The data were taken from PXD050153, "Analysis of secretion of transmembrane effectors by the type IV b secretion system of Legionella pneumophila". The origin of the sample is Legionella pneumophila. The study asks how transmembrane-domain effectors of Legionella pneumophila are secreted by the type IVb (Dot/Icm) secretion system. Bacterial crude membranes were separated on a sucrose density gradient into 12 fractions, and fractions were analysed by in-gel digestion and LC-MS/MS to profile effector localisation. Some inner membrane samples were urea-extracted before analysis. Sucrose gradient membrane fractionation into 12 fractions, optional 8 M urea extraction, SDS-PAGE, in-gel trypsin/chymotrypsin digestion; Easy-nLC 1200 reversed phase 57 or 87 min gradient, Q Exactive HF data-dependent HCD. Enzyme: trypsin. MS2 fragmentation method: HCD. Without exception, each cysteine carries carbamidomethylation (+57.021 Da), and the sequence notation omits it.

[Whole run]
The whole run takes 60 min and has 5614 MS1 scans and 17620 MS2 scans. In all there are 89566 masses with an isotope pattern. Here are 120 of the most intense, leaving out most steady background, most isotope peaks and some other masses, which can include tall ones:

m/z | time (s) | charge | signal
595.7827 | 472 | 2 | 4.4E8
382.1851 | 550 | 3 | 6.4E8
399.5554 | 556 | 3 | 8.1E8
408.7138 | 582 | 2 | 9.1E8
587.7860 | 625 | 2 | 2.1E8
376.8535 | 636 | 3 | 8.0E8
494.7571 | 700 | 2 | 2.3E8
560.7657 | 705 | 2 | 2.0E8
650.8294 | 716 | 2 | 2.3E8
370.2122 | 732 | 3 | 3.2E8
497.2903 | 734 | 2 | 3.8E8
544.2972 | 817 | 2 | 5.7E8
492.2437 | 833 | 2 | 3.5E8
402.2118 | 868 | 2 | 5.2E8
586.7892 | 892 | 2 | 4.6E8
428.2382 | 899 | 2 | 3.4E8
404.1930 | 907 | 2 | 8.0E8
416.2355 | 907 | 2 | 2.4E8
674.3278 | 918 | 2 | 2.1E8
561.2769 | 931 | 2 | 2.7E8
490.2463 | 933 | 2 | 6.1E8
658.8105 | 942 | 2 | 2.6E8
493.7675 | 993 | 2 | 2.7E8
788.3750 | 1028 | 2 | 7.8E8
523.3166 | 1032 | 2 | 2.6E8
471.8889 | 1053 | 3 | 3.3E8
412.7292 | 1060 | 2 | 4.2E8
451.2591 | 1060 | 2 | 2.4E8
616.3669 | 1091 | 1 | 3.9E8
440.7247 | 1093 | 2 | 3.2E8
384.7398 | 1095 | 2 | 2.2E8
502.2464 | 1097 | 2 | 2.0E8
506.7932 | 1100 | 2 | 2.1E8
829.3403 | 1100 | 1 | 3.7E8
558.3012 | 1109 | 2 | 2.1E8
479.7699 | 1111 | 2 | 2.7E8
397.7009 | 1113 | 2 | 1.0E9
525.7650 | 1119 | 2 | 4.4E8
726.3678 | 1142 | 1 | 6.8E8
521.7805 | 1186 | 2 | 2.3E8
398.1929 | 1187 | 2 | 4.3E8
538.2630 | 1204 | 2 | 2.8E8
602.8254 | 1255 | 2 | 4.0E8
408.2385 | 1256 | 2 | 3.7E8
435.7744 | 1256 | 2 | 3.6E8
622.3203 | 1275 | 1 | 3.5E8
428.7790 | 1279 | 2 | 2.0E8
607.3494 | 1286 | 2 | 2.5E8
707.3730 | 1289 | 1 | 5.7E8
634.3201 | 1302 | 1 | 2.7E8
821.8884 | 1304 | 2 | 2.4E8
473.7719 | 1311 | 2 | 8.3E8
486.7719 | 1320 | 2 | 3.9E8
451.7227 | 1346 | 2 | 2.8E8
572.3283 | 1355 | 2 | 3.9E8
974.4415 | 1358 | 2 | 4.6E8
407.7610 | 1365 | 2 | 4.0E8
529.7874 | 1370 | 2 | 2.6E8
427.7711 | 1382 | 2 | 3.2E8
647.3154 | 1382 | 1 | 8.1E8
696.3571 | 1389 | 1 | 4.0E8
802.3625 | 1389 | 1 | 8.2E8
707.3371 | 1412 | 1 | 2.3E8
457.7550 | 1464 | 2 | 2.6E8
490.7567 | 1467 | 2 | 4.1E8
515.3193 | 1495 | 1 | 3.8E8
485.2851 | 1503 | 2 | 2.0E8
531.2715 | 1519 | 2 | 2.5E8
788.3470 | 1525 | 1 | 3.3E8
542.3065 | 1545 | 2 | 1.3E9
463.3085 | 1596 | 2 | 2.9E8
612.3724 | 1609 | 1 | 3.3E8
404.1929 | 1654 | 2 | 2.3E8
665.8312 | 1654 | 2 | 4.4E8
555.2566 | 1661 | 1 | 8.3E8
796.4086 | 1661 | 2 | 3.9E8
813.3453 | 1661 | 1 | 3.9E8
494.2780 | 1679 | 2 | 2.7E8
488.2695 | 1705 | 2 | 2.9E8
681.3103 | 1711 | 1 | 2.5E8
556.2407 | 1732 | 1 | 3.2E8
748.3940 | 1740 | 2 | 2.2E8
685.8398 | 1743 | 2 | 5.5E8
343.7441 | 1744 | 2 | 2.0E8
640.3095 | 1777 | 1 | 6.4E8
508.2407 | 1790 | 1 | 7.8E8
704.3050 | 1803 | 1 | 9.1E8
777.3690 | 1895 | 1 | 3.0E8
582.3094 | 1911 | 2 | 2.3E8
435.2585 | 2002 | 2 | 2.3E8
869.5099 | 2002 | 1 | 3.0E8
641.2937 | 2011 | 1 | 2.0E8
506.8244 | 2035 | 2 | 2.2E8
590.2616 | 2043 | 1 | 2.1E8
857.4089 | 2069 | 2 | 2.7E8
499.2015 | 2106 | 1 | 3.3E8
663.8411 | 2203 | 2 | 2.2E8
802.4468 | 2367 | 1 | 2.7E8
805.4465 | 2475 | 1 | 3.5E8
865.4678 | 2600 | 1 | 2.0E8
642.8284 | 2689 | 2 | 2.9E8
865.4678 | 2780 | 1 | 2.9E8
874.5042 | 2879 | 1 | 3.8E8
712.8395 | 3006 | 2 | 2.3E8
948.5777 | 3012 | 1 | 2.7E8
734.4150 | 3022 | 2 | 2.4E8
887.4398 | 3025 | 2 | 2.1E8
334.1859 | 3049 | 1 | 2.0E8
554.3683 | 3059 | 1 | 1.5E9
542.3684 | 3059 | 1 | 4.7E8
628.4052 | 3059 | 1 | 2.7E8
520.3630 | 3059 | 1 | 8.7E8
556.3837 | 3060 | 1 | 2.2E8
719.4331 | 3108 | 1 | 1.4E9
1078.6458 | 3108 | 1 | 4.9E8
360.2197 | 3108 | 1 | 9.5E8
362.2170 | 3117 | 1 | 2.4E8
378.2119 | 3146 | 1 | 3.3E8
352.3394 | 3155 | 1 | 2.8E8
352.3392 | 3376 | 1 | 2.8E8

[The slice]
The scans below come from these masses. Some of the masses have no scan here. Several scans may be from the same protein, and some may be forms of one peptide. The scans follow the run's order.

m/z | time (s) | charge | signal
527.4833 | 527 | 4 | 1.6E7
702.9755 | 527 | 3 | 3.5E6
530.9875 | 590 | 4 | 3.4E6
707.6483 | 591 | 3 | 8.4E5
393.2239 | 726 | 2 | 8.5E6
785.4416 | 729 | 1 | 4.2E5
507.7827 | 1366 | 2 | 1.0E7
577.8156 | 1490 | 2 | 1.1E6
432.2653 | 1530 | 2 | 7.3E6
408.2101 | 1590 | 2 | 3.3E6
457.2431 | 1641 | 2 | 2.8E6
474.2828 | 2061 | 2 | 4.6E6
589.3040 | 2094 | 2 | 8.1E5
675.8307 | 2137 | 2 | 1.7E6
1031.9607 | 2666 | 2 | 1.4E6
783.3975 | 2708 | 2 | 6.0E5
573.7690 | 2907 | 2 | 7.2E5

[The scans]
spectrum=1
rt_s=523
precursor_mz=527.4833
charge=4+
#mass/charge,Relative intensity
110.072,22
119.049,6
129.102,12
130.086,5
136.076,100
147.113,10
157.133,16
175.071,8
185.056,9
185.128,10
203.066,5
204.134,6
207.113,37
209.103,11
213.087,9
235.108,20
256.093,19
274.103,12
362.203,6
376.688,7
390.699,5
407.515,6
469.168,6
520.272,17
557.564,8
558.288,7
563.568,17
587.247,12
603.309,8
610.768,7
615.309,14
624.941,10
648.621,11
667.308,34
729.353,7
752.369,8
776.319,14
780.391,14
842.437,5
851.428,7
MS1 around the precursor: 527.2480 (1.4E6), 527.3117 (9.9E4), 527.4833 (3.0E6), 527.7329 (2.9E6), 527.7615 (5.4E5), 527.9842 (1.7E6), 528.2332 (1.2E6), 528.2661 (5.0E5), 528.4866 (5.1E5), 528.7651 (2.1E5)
Marked peaks: y1 +K = 147.113 | y2 +G = 204.134 | y5 +PEQ = 558.288 | y6 +G = 615.309 | y7 +H = 752.369 | y7²⁺ = 376.688 | y11²⁺ = 610.768 | y11³⁺ = 407.515 | y14²⁺ +SED = 776.319 | y15³⁺ +H = 563.568 | y16³⁺ +A = 587.247 | y17³⁺ +I = 624.941 | y18³⁺ +A = 648.621 | b2 +YA = 235.108 | y1-H2O = 129.102 | y1-NH3 = 130.086 | a2 = 207.113 | internal-AI-CO = 157.133 | internal-DS-CO = 175.071 | internal-DS-H2O = 185.056 | internal-AI = 185.128 | internal-DS = 203.066 | internal-AH = 209.103 | internal-HSED = 469.168 | immonium H = 110.072 | immonium Y = 136.076
Candidate sequences:
1. YAIAHSEDSHEDHGPEQGK, 0.99
Source protein: Cytochrome c oxidase subunit 1 (lpg2896, Q5ZRI5)

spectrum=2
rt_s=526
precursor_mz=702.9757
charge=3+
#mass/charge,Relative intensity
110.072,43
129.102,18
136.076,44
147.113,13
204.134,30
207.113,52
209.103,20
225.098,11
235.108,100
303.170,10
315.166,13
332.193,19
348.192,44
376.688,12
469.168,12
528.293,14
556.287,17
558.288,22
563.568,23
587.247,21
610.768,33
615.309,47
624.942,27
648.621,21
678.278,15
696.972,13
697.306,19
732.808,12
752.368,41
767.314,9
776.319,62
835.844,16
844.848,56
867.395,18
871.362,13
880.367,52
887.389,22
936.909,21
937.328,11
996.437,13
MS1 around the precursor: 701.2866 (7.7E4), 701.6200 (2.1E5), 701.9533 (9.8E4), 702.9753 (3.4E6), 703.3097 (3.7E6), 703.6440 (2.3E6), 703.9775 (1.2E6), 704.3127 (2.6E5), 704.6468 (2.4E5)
Same neutral mass as scan 1, in a different charge state and at about the same time. The peaks in common include that scan's y6, y7, y7²⁺, y11²⁺, y14²⁺, y16³⁺, y17³⁺ and y18³⁺.
Marked peaks: y1 +K = 147.113 | y2 +G = 204.134 | y3 +Q = 332.193 | y5 +PE = 558.288 | y6 +G = 615.309 | y7 +H = 752.368 | y7²⁺ = 376.688 | y8 +D = 867.395 | y9 +E = 996.437 | y11²⁺ +SH = 610.768 | y13²⁺ +ED = 732.808 | y14²⁺ +S = 776.319 | y15²⁺ +H = 844.848 | y16²⁺ +A = 880.367 | y16³⁺ = 587.247 | y17²⁺ +I = 936.909 | y17³⁺ = 624.942 | y18³⁺ +A = 648.621 | b2 +YA = 235.108 | b3 +I = 348.192 | b5 +AH = 556.287 | b8 +SED = 887.389 | b12²⁺ = 678.278 | y1-H2O = 129.102 | y3-NH3 = 315.166 | y14-H2O²⁺ = 767.314 | y15-H2O²⁺ = 835.844 | y16-H2O²⁺ = 871.362 | a2 = 207.113 | a5 = 528.293 | prec-H2O³⁺ = 696.972 | prec-NH3³⁺ = 697.306 | internal-AH = 209.103 | internal-HS = 225.098 | internal-HSED = 469.168 | immonium H = 110.072 | immonium Y = 136.076
Candidate sequences:
1. YAIAHSEDSHEDHGPEQGK, 0.99
Source protein: Cytochrome c oxidase subunit 1 (lpg2896, Q5ZRI5)

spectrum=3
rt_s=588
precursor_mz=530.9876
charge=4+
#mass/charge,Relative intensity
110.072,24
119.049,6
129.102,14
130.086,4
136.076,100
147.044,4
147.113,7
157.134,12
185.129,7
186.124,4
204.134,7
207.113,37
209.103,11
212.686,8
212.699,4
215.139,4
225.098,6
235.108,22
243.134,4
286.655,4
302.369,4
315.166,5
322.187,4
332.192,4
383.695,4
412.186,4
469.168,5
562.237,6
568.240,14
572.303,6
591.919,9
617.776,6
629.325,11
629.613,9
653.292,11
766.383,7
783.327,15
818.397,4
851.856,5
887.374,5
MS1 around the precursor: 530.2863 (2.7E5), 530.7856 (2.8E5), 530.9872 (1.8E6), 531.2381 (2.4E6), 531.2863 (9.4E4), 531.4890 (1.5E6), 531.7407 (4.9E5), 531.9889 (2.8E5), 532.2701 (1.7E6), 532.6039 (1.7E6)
Against scan 2, this peptide measures about 14.02 Da heavier. Recurring here: scan 2's b2, y1, y2 and y3. Shifted by that mass, divided by the ion's charge: scan 2's y5 to 572.303, y6 to 629.325, y7 to 766.383, y7²⁺ to 383.695, y11²⁺ to 617.776.
Marked peaks: y1 +K = 147.113 | y2 +G = 204.134 | y3 +Q = 332.192 | y5 +PE(me) = 572.303 | y5²⁺ = 286.655 | y6 +G = 629.325 | y6²⁺ = 315.166 | y7 +H = 766.383 | y7²⁺ = 383.695 | y11²⁺ = 617.776 | y11³⁺ = 412.186 | y14²⁺ +SED = 783.327 | y15²⁺ +H = 851.856 | y15³⁺ = 568.240 | y16³⁺ +A = 591.919 | y17³⁺ +I = 629.613 | y18³⁺ +A = 653.292 | b2 +YA = 235.108 | y1-H2O = 129.102 | y1-NH3 = 130.086 | y2-H2O = 186.124 | a2 = 207.113 | internal-AI-CO = 157.134 | internal-AI = 185.129 | internal-AH = 209.103 | internal-HS = 225.098 | internal-IAH = 322.187 | internal-HSED = 469.168 | immonium H = 110.072 | immonium Y = 136.076
Candidate sequences:
1. YAIAHSEDSHEDHGPE(me)QGK, 0.85
2. something else, 0.15
Source protein: Cytochrome c oxidase subunit 1 (lpg2896, Q5ZRI5)

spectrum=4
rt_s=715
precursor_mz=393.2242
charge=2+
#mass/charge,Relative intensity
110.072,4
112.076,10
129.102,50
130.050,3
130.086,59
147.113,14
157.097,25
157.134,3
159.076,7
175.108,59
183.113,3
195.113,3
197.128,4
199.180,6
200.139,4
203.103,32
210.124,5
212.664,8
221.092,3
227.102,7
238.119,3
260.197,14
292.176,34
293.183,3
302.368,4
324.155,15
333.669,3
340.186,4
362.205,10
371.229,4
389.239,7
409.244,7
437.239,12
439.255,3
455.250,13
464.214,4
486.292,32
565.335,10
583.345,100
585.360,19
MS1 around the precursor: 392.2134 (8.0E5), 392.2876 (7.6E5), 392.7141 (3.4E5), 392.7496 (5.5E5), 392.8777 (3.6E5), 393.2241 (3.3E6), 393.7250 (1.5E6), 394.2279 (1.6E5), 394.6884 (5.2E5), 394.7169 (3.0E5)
Marked peaks: y1 +K = 147.113 | y2 +I = 260.197 | y3 +E = 389.239 | y4 +P = 486.292 | y5 +P = 583.345 | y5²⁺ = 292.176 | b2 +TT = 203.103 | y1-H2O = 129.102 | y1-NH3 = 130.086 | y3-H2O = 371.229 | y5-H2O = 565.335 | a2 = 175.108 | internal-PP = 195.113 | internal-PE = 227.102 | internal-PPE = 324.155 | internal-PEI = 340.186 | internal-PPEI = 437.239
Candidate sequences:
1. TTPPEIK, 0.99
Source protein: Cytochrome c oxidase subunit 1 (lpg2896, Q5ZRI5)

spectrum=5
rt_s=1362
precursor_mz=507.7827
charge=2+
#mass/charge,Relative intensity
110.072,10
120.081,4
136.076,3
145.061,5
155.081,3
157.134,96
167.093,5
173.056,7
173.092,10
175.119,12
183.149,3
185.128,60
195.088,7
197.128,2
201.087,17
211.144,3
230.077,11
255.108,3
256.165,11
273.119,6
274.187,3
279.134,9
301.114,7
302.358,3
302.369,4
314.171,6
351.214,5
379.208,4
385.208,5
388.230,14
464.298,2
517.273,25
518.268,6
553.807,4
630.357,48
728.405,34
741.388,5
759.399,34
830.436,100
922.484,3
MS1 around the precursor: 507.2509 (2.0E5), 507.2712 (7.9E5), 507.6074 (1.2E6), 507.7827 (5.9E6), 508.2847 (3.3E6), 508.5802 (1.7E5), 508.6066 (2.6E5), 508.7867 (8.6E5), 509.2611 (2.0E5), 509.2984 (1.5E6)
Marked peaks: y1 +R = 175.119 | y2 +V = 274.187 | y3 +N = 388.230 | y4 +E = 517.273 | y5 +L = 630.357 | y6 +E = 759.399 | y7 +A = 830.436 | b2 +AL = 185.128 | b3 +A = 256.165 | b4 +E = 385.208 | a2 = 157.134 | internal-AE-CO = 173.092 | internal-AE = 201.087 | internal-LAE = 314.171
Candidate sequences:
1. ALAELENVR, 0.99
Source protein: Protein GrpE (grpE, O32481)

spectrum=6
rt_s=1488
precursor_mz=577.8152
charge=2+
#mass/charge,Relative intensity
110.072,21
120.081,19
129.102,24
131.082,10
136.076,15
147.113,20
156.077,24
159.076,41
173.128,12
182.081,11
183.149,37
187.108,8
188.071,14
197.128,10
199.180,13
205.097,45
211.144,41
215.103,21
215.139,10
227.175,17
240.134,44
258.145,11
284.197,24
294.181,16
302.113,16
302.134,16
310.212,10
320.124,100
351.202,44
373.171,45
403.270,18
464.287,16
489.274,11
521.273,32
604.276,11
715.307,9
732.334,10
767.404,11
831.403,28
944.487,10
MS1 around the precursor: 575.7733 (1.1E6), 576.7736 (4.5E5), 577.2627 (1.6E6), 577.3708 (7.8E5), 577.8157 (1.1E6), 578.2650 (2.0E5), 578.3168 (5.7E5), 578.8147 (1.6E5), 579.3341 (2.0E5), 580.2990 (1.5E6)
Marked peaks: y1 +H = 156.077 | y5 = 604.276 | y6 +Q = 732.334 | y7 +V = 831.403 | y8 +I = 944.487 | y9²⁺ +P = 521.273 | b2 +IP = 211.144 | y6-NH3 = 715.307 | y7-CH4SO = 767.404 | y9-CH4SO²⁺ = 489.274 | a2 = 183.149 | internal-PIV = 310.212 | immonium H = 110.072
Candidate sequences:
1. IPIVQTSM(ox)LH, 0.99
Source protein: Probable potassium transport system protein Kup 1 (kup1, Q5ZW98)

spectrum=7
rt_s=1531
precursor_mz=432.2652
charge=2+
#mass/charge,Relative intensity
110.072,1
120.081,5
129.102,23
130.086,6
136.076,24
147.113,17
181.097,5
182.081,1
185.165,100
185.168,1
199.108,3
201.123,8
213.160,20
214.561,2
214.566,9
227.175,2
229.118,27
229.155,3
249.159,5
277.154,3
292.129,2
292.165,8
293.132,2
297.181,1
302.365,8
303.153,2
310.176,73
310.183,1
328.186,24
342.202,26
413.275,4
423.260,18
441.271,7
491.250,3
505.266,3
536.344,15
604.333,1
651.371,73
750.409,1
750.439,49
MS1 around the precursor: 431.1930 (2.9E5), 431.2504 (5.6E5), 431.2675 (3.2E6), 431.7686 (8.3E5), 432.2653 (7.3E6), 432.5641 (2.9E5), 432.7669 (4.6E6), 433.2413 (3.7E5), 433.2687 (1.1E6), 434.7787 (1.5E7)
Marked peaks: y1 +K = 147.113 | y2 +Y = 310.176 | y3 +I = 423.260 | y4 +I = 536.344 | y5 +D = 651.371 | y6 +V = 750.439 | b2 +IV = 213.160 | b3 +D = 328.186 | b4 +I = 441.271 | y1-H2O = 129.102 | y1-NH3 = 130.086 | y2-H2O = 292.165 | a2 = 185.165 | a4 = 413.275 | internal-DI-CO = 201.123 | internal-II = 227.175 | internal-DI = 229.118 | internal-IY-CO = 249.159 | internal-IY = 277.154 | internal-DII = 342.202 | internal-DIIY = 505.266 | immonium Y = 136.076
Candidate sequences:
1. IVDIIYK, 0.99
Source protein: Spermidine/putrescine import ATP-binding protein PotA (potA, Q5ZWE4)

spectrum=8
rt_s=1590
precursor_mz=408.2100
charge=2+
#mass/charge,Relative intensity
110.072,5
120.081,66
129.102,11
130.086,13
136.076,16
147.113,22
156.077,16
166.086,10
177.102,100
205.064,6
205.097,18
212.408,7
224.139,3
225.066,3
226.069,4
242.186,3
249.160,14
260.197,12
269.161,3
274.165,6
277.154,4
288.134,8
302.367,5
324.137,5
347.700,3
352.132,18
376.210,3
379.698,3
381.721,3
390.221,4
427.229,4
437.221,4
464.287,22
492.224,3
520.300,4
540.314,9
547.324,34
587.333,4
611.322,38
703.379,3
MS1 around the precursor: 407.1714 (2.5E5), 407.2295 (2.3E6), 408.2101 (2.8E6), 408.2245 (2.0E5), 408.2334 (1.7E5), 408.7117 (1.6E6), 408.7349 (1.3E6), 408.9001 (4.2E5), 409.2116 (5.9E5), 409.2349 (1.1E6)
Marked peaks: y1 +K = 147.113 | y2 +I = 260.197 | y4 +GF = 464.287 | y5 +M(ox) = 611.322 | y6²⁺ +F = 379.698 | b2 +GF = 205.097 | b3 +M(ox) = 352.132 | y1-H2O = 129.102 | y1-NH3 = 130.086 | y2-H2O = 242.186 | y5-CH4SO = 547.324 | y6-CH4SO²⁺ = 347.700 | b3-CH4SO = 288.134 | b5-CH4SO = 492.224 | a2 = 177.102 | a3 = 324.137 | prec-CH4SO²⁺ = 376.210 | internal-M(ox)G = 205.064 | immonium F = 120.081
Candidate sequences:
1. GFM(ox)GFIK, 0.98
Source protein: Cytochrome c oxidase subunit 1 (lpg2896, Q5ZRI5)

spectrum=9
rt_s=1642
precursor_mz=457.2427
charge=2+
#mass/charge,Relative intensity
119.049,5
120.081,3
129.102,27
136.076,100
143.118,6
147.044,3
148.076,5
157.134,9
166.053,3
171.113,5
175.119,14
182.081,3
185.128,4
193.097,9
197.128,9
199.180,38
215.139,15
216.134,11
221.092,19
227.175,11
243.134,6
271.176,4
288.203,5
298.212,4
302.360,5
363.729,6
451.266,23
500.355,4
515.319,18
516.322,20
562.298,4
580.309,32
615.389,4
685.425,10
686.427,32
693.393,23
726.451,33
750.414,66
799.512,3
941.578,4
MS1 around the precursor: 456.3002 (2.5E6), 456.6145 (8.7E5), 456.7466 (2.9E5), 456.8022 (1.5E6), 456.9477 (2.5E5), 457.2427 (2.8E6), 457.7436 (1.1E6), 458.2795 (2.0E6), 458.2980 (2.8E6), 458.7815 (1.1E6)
Marked peaks: y1 +R = 175.119 | y2 +L = 288.203 | y3 +Y = 451.266 | y4 +E = 580.309 | y5 +L = 693.393 | y6 +G = 750.414 | b2 +YG = 221.092 | y2-NH3 = 271.176 | y4-H2O = 562.298 | a2 = 193.097 | internal-GL-CO = 143.118 | internal-GL = 171.113 | internal-LE-CO = 215.139 | internal-LE = 243.134 | immonium Y = 136.076
Candidate sequences:
1. YGLEYLR, 0.99
Source protein: Probable potassium transport system protein Kup 1 (kup1, Q5ZW98)

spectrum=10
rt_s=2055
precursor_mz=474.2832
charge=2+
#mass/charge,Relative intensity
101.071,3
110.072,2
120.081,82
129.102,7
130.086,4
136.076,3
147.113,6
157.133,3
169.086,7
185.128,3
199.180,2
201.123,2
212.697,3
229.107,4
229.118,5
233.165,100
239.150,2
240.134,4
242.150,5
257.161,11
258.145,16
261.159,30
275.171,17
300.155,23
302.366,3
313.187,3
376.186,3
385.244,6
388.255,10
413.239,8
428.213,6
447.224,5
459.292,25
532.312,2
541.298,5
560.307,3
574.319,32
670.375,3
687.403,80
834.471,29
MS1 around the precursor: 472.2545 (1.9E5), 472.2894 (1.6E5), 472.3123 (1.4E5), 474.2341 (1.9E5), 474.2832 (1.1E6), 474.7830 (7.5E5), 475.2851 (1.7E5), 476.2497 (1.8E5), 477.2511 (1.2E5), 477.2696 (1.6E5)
Marked peaks: y1 +K = 147.113 | y2 +Q = 275.171 | y3 +L = 388.255 | y4 +A = 459.292 | y5 +D = 574.319 | y6 +L = 687.403 | y7 +F = 834.471 | b2 +LF = 261.159 | b5 +LDA = 560.307 | y1-H2O = 129.102 | y1-NH3 = 130.086 | y2-H2O = 257.161 | y2-NH3 = 258.145 | y6-NH3 = 670.375 | a2 = 233.165 | a5 = 532.312 | internal-AL-CO = 157.133 | internal-AL = 185.128 | internal-LD-CO = 201.123 | internal-LD = 229.118 | internal-LQ = 242.150 | internal-LDA = 300.155 | internal-ALQ = 313.187 | internal-FLD = 376.186 | internal-LDAL = 413.239 | internal-DALQ = 428.213 | internal-FLDA = 447.224 | immonium Q = 101.071 | immonium F = 120.081
Candidate sequences:
1. LFLDALQK, 0.99
Source protein: Protein GrpE (grpE, O32481)

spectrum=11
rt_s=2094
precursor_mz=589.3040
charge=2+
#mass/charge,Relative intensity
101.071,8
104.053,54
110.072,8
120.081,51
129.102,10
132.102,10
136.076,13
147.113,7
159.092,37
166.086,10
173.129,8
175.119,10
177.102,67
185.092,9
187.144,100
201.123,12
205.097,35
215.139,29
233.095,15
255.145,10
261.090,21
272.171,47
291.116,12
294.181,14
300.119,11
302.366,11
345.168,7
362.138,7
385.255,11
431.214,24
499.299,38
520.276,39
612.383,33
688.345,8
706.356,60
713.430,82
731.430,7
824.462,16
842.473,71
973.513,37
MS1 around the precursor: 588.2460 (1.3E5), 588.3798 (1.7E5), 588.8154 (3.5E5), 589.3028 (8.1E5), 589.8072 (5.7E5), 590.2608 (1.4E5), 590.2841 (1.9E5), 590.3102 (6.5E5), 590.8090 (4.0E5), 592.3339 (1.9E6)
Marked peaks: y1 +R = 175.119 | y2 +P = 272.171 | y3 +I = 385.255 | y4 +N = 499.299 | y5 +I = 612.383 | y6 +T = 713.430 | y7 +E = 842.473 | y8 +M = 973.513 | b2 +GF = 205.097 | y2-NH3 = 255.145 | y7-H2O = 824.462 | a2 = 177.102 | internal-TI-CO = 187.144 | internal-TI = 215.139 | internal-ME-CO = 233.095 | internal-ME = 261.090 | internal-MET = 362.138 | immonium M = 104.053 | immonium F = 120.081
Candidate sequences:
1. GFMETINIPR, 0.99
Source protein: Probable potassium transport system protein Kup 1 (kup1, Q5ZW98)

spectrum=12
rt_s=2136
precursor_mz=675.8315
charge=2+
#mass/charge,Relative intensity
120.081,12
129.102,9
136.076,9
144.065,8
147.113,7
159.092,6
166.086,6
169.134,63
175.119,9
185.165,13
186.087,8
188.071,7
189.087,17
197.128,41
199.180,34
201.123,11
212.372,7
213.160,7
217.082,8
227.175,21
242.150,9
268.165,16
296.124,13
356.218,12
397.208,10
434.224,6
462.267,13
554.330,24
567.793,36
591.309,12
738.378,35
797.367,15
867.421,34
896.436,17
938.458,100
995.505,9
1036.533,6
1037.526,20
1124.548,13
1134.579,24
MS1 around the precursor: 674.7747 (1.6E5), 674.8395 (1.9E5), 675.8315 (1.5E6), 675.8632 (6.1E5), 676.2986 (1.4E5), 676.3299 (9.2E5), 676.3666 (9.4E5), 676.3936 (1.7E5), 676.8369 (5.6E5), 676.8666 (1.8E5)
Marked peaks: y1 +R = 175.119 | y4 +SSI = 462.267 | y5 +E = 591.309 | y6 +F = 738.378 | y7 +E = 867.421 | y8 +A = 938.458 | y9 +V = 1037.526 | y10 +P = 1134.579 | y10²⁺ = 567.793 | b2 +DT = 217.082 | b3-H2O = 296.124 | a2 = 189.087 | internal-PV-CO = 169.134 | internal-PV = 197.128 | internal-SI = 201.123 | internal-PVA = 268.165 | internal-PVAE = 397.208 | immonium F = 120.081
Candidate sequences:
1. DTPVAEFESSIR, 0.99
Source protein: Probable protein kinase UbiB (ubiB, A0AAN5PFH8)
Probable co-eluting peptide: LLEVVSFEATDK (2+), giving y1 = 147.113 | b2 = 227.175 | b3 = 356.218 | y4 = 434.224 | y7 = 797.367 | y8 = 896.436 | y9 = 995.505 | y10 = 1124.548

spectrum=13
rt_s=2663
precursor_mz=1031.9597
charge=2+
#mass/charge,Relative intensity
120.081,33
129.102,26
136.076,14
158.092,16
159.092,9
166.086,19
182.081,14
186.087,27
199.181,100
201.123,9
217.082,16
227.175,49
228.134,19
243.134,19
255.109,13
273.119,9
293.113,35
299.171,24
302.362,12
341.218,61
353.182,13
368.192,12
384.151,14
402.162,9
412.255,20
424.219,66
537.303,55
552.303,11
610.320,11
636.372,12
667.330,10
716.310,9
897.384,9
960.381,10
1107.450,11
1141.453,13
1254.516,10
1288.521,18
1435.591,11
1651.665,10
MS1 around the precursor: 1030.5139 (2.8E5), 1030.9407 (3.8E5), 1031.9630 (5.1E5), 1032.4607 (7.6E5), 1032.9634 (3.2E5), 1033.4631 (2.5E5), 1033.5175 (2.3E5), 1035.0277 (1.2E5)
Marked peaks: y1 +Y = 182.081 | y4 +KLE = 552.303 | y5 +D = 667.330 | y7 +DD = 897.384 | y9 +DE = 1141.453 | y10 +F = 1288.521 | y11 +F = 1435.591 | y13 +SE = 1651.665 | b2 +II = 227.175 | b3 +N = 341.218 | b4 +A = 412.255 | y2-H2O = 293.113 | b6-H2O = 610.320 | a2 = 199.181 | internal-NA-CO = 158.092 | internal-NA = 186.087 | internal-SE = 217.082 | internal-IN = 228.134 | internal-LE = 243.134 | internal-NAS-H2O = 255.109 | internal-NAS = 273.119 | internal-INA = 299.171 | internal-NASE = 402.162 | immonium F = 120.081 | immonium Y = 136.076
Candidate sequences:
1. IINASEFFDEDDDKLEY, 0.99
Source protein: Spermidine/putrescine import ATP-binding protein PotA (potA, Q5ZWE4)

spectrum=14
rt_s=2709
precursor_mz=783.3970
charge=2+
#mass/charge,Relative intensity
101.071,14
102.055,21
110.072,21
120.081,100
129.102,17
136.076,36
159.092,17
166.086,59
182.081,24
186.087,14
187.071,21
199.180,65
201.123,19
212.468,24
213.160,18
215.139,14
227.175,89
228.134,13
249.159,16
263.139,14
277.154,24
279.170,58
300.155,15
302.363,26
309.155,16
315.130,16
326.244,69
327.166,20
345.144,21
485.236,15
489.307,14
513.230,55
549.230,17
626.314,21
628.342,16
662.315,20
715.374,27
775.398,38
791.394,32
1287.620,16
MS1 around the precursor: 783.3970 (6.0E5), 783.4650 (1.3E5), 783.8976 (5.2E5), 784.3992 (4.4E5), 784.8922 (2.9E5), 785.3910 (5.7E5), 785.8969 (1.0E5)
Marked peaks: y1 +F = 166.086 | y2 +I = 279.170 | y7 = 791.394 | b2 +LI = 227.175 | b7 = 775.398 | b12 = 1287.620 | a2 = 199.180 | internal-GEI = 300.155 | internal-QPT-H2O = 309.155 | internal-QGE = 315.130 | internal-QPT = 327.166 | internal-PTQGE = 513.230 | internal-PTQGEI = 626.314 | immonium Q = 101.071 | immonium E = 102.055 | immonium F = 120.081
Candidate sequences:
1. LISGFEQPTQGEIF, 0.80
2. something else, 0.20
Source protein: Spermidine/putrescine import ATP-binding protein PotA (potA, Q5ZWE4), if the peptide is right

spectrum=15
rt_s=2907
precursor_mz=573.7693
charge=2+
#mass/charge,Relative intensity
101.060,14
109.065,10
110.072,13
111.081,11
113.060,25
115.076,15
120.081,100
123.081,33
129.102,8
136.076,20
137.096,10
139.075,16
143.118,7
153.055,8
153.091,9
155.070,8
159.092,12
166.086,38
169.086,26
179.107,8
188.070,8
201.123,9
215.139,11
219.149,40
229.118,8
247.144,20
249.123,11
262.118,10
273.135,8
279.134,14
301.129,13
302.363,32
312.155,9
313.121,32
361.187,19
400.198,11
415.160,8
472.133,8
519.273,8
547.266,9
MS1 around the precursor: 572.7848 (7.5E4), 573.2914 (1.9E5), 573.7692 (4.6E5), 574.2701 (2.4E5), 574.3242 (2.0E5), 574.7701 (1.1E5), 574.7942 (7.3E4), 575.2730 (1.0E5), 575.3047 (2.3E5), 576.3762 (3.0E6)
Marked peaks: y1 +F = 166.086 | y2 +M(ox) = 313.121 | b2 +VF = 247.144 | b3 +N = 361.187 | b4 +W = 547.266 | y2-CH4SO = 249.123 | a2 = 219.149 | a4 = 519.273 | internal-NWV = 400.198 | immonium F = 120.081 | immonium W = 159.092
Candidate sequences:
1. VFNWVSTM(ox)F, 0.99
Source protein: Cytochrome c oxidase subunit 1 (lpg2896, Q5ZRI5)

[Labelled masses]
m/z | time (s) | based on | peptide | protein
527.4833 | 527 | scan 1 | YAIAHSEDSHEDHGPEQGK | Cytochrome c oxidase subunit 1 (Q5ZRI5)
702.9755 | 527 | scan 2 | YAIAHSEDSHEDHGPEQGK | Cytochrome c oxidase subunit 1 (Q5ZRI5)
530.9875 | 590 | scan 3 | YAIAHSEDSHEDHGPE(me)QGK | Cytochrome c oxidase subunit 1 (Q5ZRI5)
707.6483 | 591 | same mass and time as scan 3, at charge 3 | YAIAHSEDSHEDHGPE(me)QGK | Cytochrome c oxidase subunit 1 (Q5ZRI5)
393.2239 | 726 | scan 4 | TTPPEIK | Cytochrome c oxidase subunit 1 (Q5ZRI5)
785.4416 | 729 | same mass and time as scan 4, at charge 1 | TTPPEIK | Cytochrome c oxidase subunit 1 (Q5ZRI5)
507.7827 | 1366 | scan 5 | ALAELENVR | grpE
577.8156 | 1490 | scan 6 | IPIVQTSM(ox)LH | kup1
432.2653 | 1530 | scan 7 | IVDIIYK | potA
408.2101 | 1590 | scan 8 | GFM(ox)GFIK | Cytochrome c oxidase subunit 1 (Q5ZRI5)
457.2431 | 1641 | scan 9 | YGLEYLR | kup1
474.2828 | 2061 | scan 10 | LFLDALQK | grpE
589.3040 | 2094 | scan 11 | GFMETINIPR | kup1
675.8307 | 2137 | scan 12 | DTPVAEFESSIR | ubiB
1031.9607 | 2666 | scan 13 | IINASEFFDEDDDKLEY | potA
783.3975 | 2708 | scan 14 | LISGFEQPTQGEIF (uncertain) | potA, if the peptide is right
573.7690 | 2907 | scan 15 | VFNWVSTM(ox)F | Cytochrome c oxidase subunit 1 (Q5ZRI5)

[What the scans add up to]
- Scans 1, 2, 3, 4, 8 and 15: 4 peptides of Cytochrome c oxidase subunit 1 (lpg2896, Q5ZRI5). These scans cover residues 3-28, 341-349 and 532-538 of its 538 residues.
- Scans 5 and 10: 2 peptides of Protein GrpE (grpE, O32481). These scans cover residues 71-79 and 133-140 of its 199 residues.
- Scans 6, 9 and 11: 3 peptides of Probable potassium transport system protein Kup 1 (kup1, Q5ZW98). These scans cover residues 318-327, 436-442 and 536-545 of its 624 residues.
- Scans 7 and 13: 2 peptides of Spermidine/putrescine import ATP-binding protein PotA (potA, Q5ZWE4). These scans cover residues 305-311 and 326-342 of its 364 residues. Scan 14 may belong here too.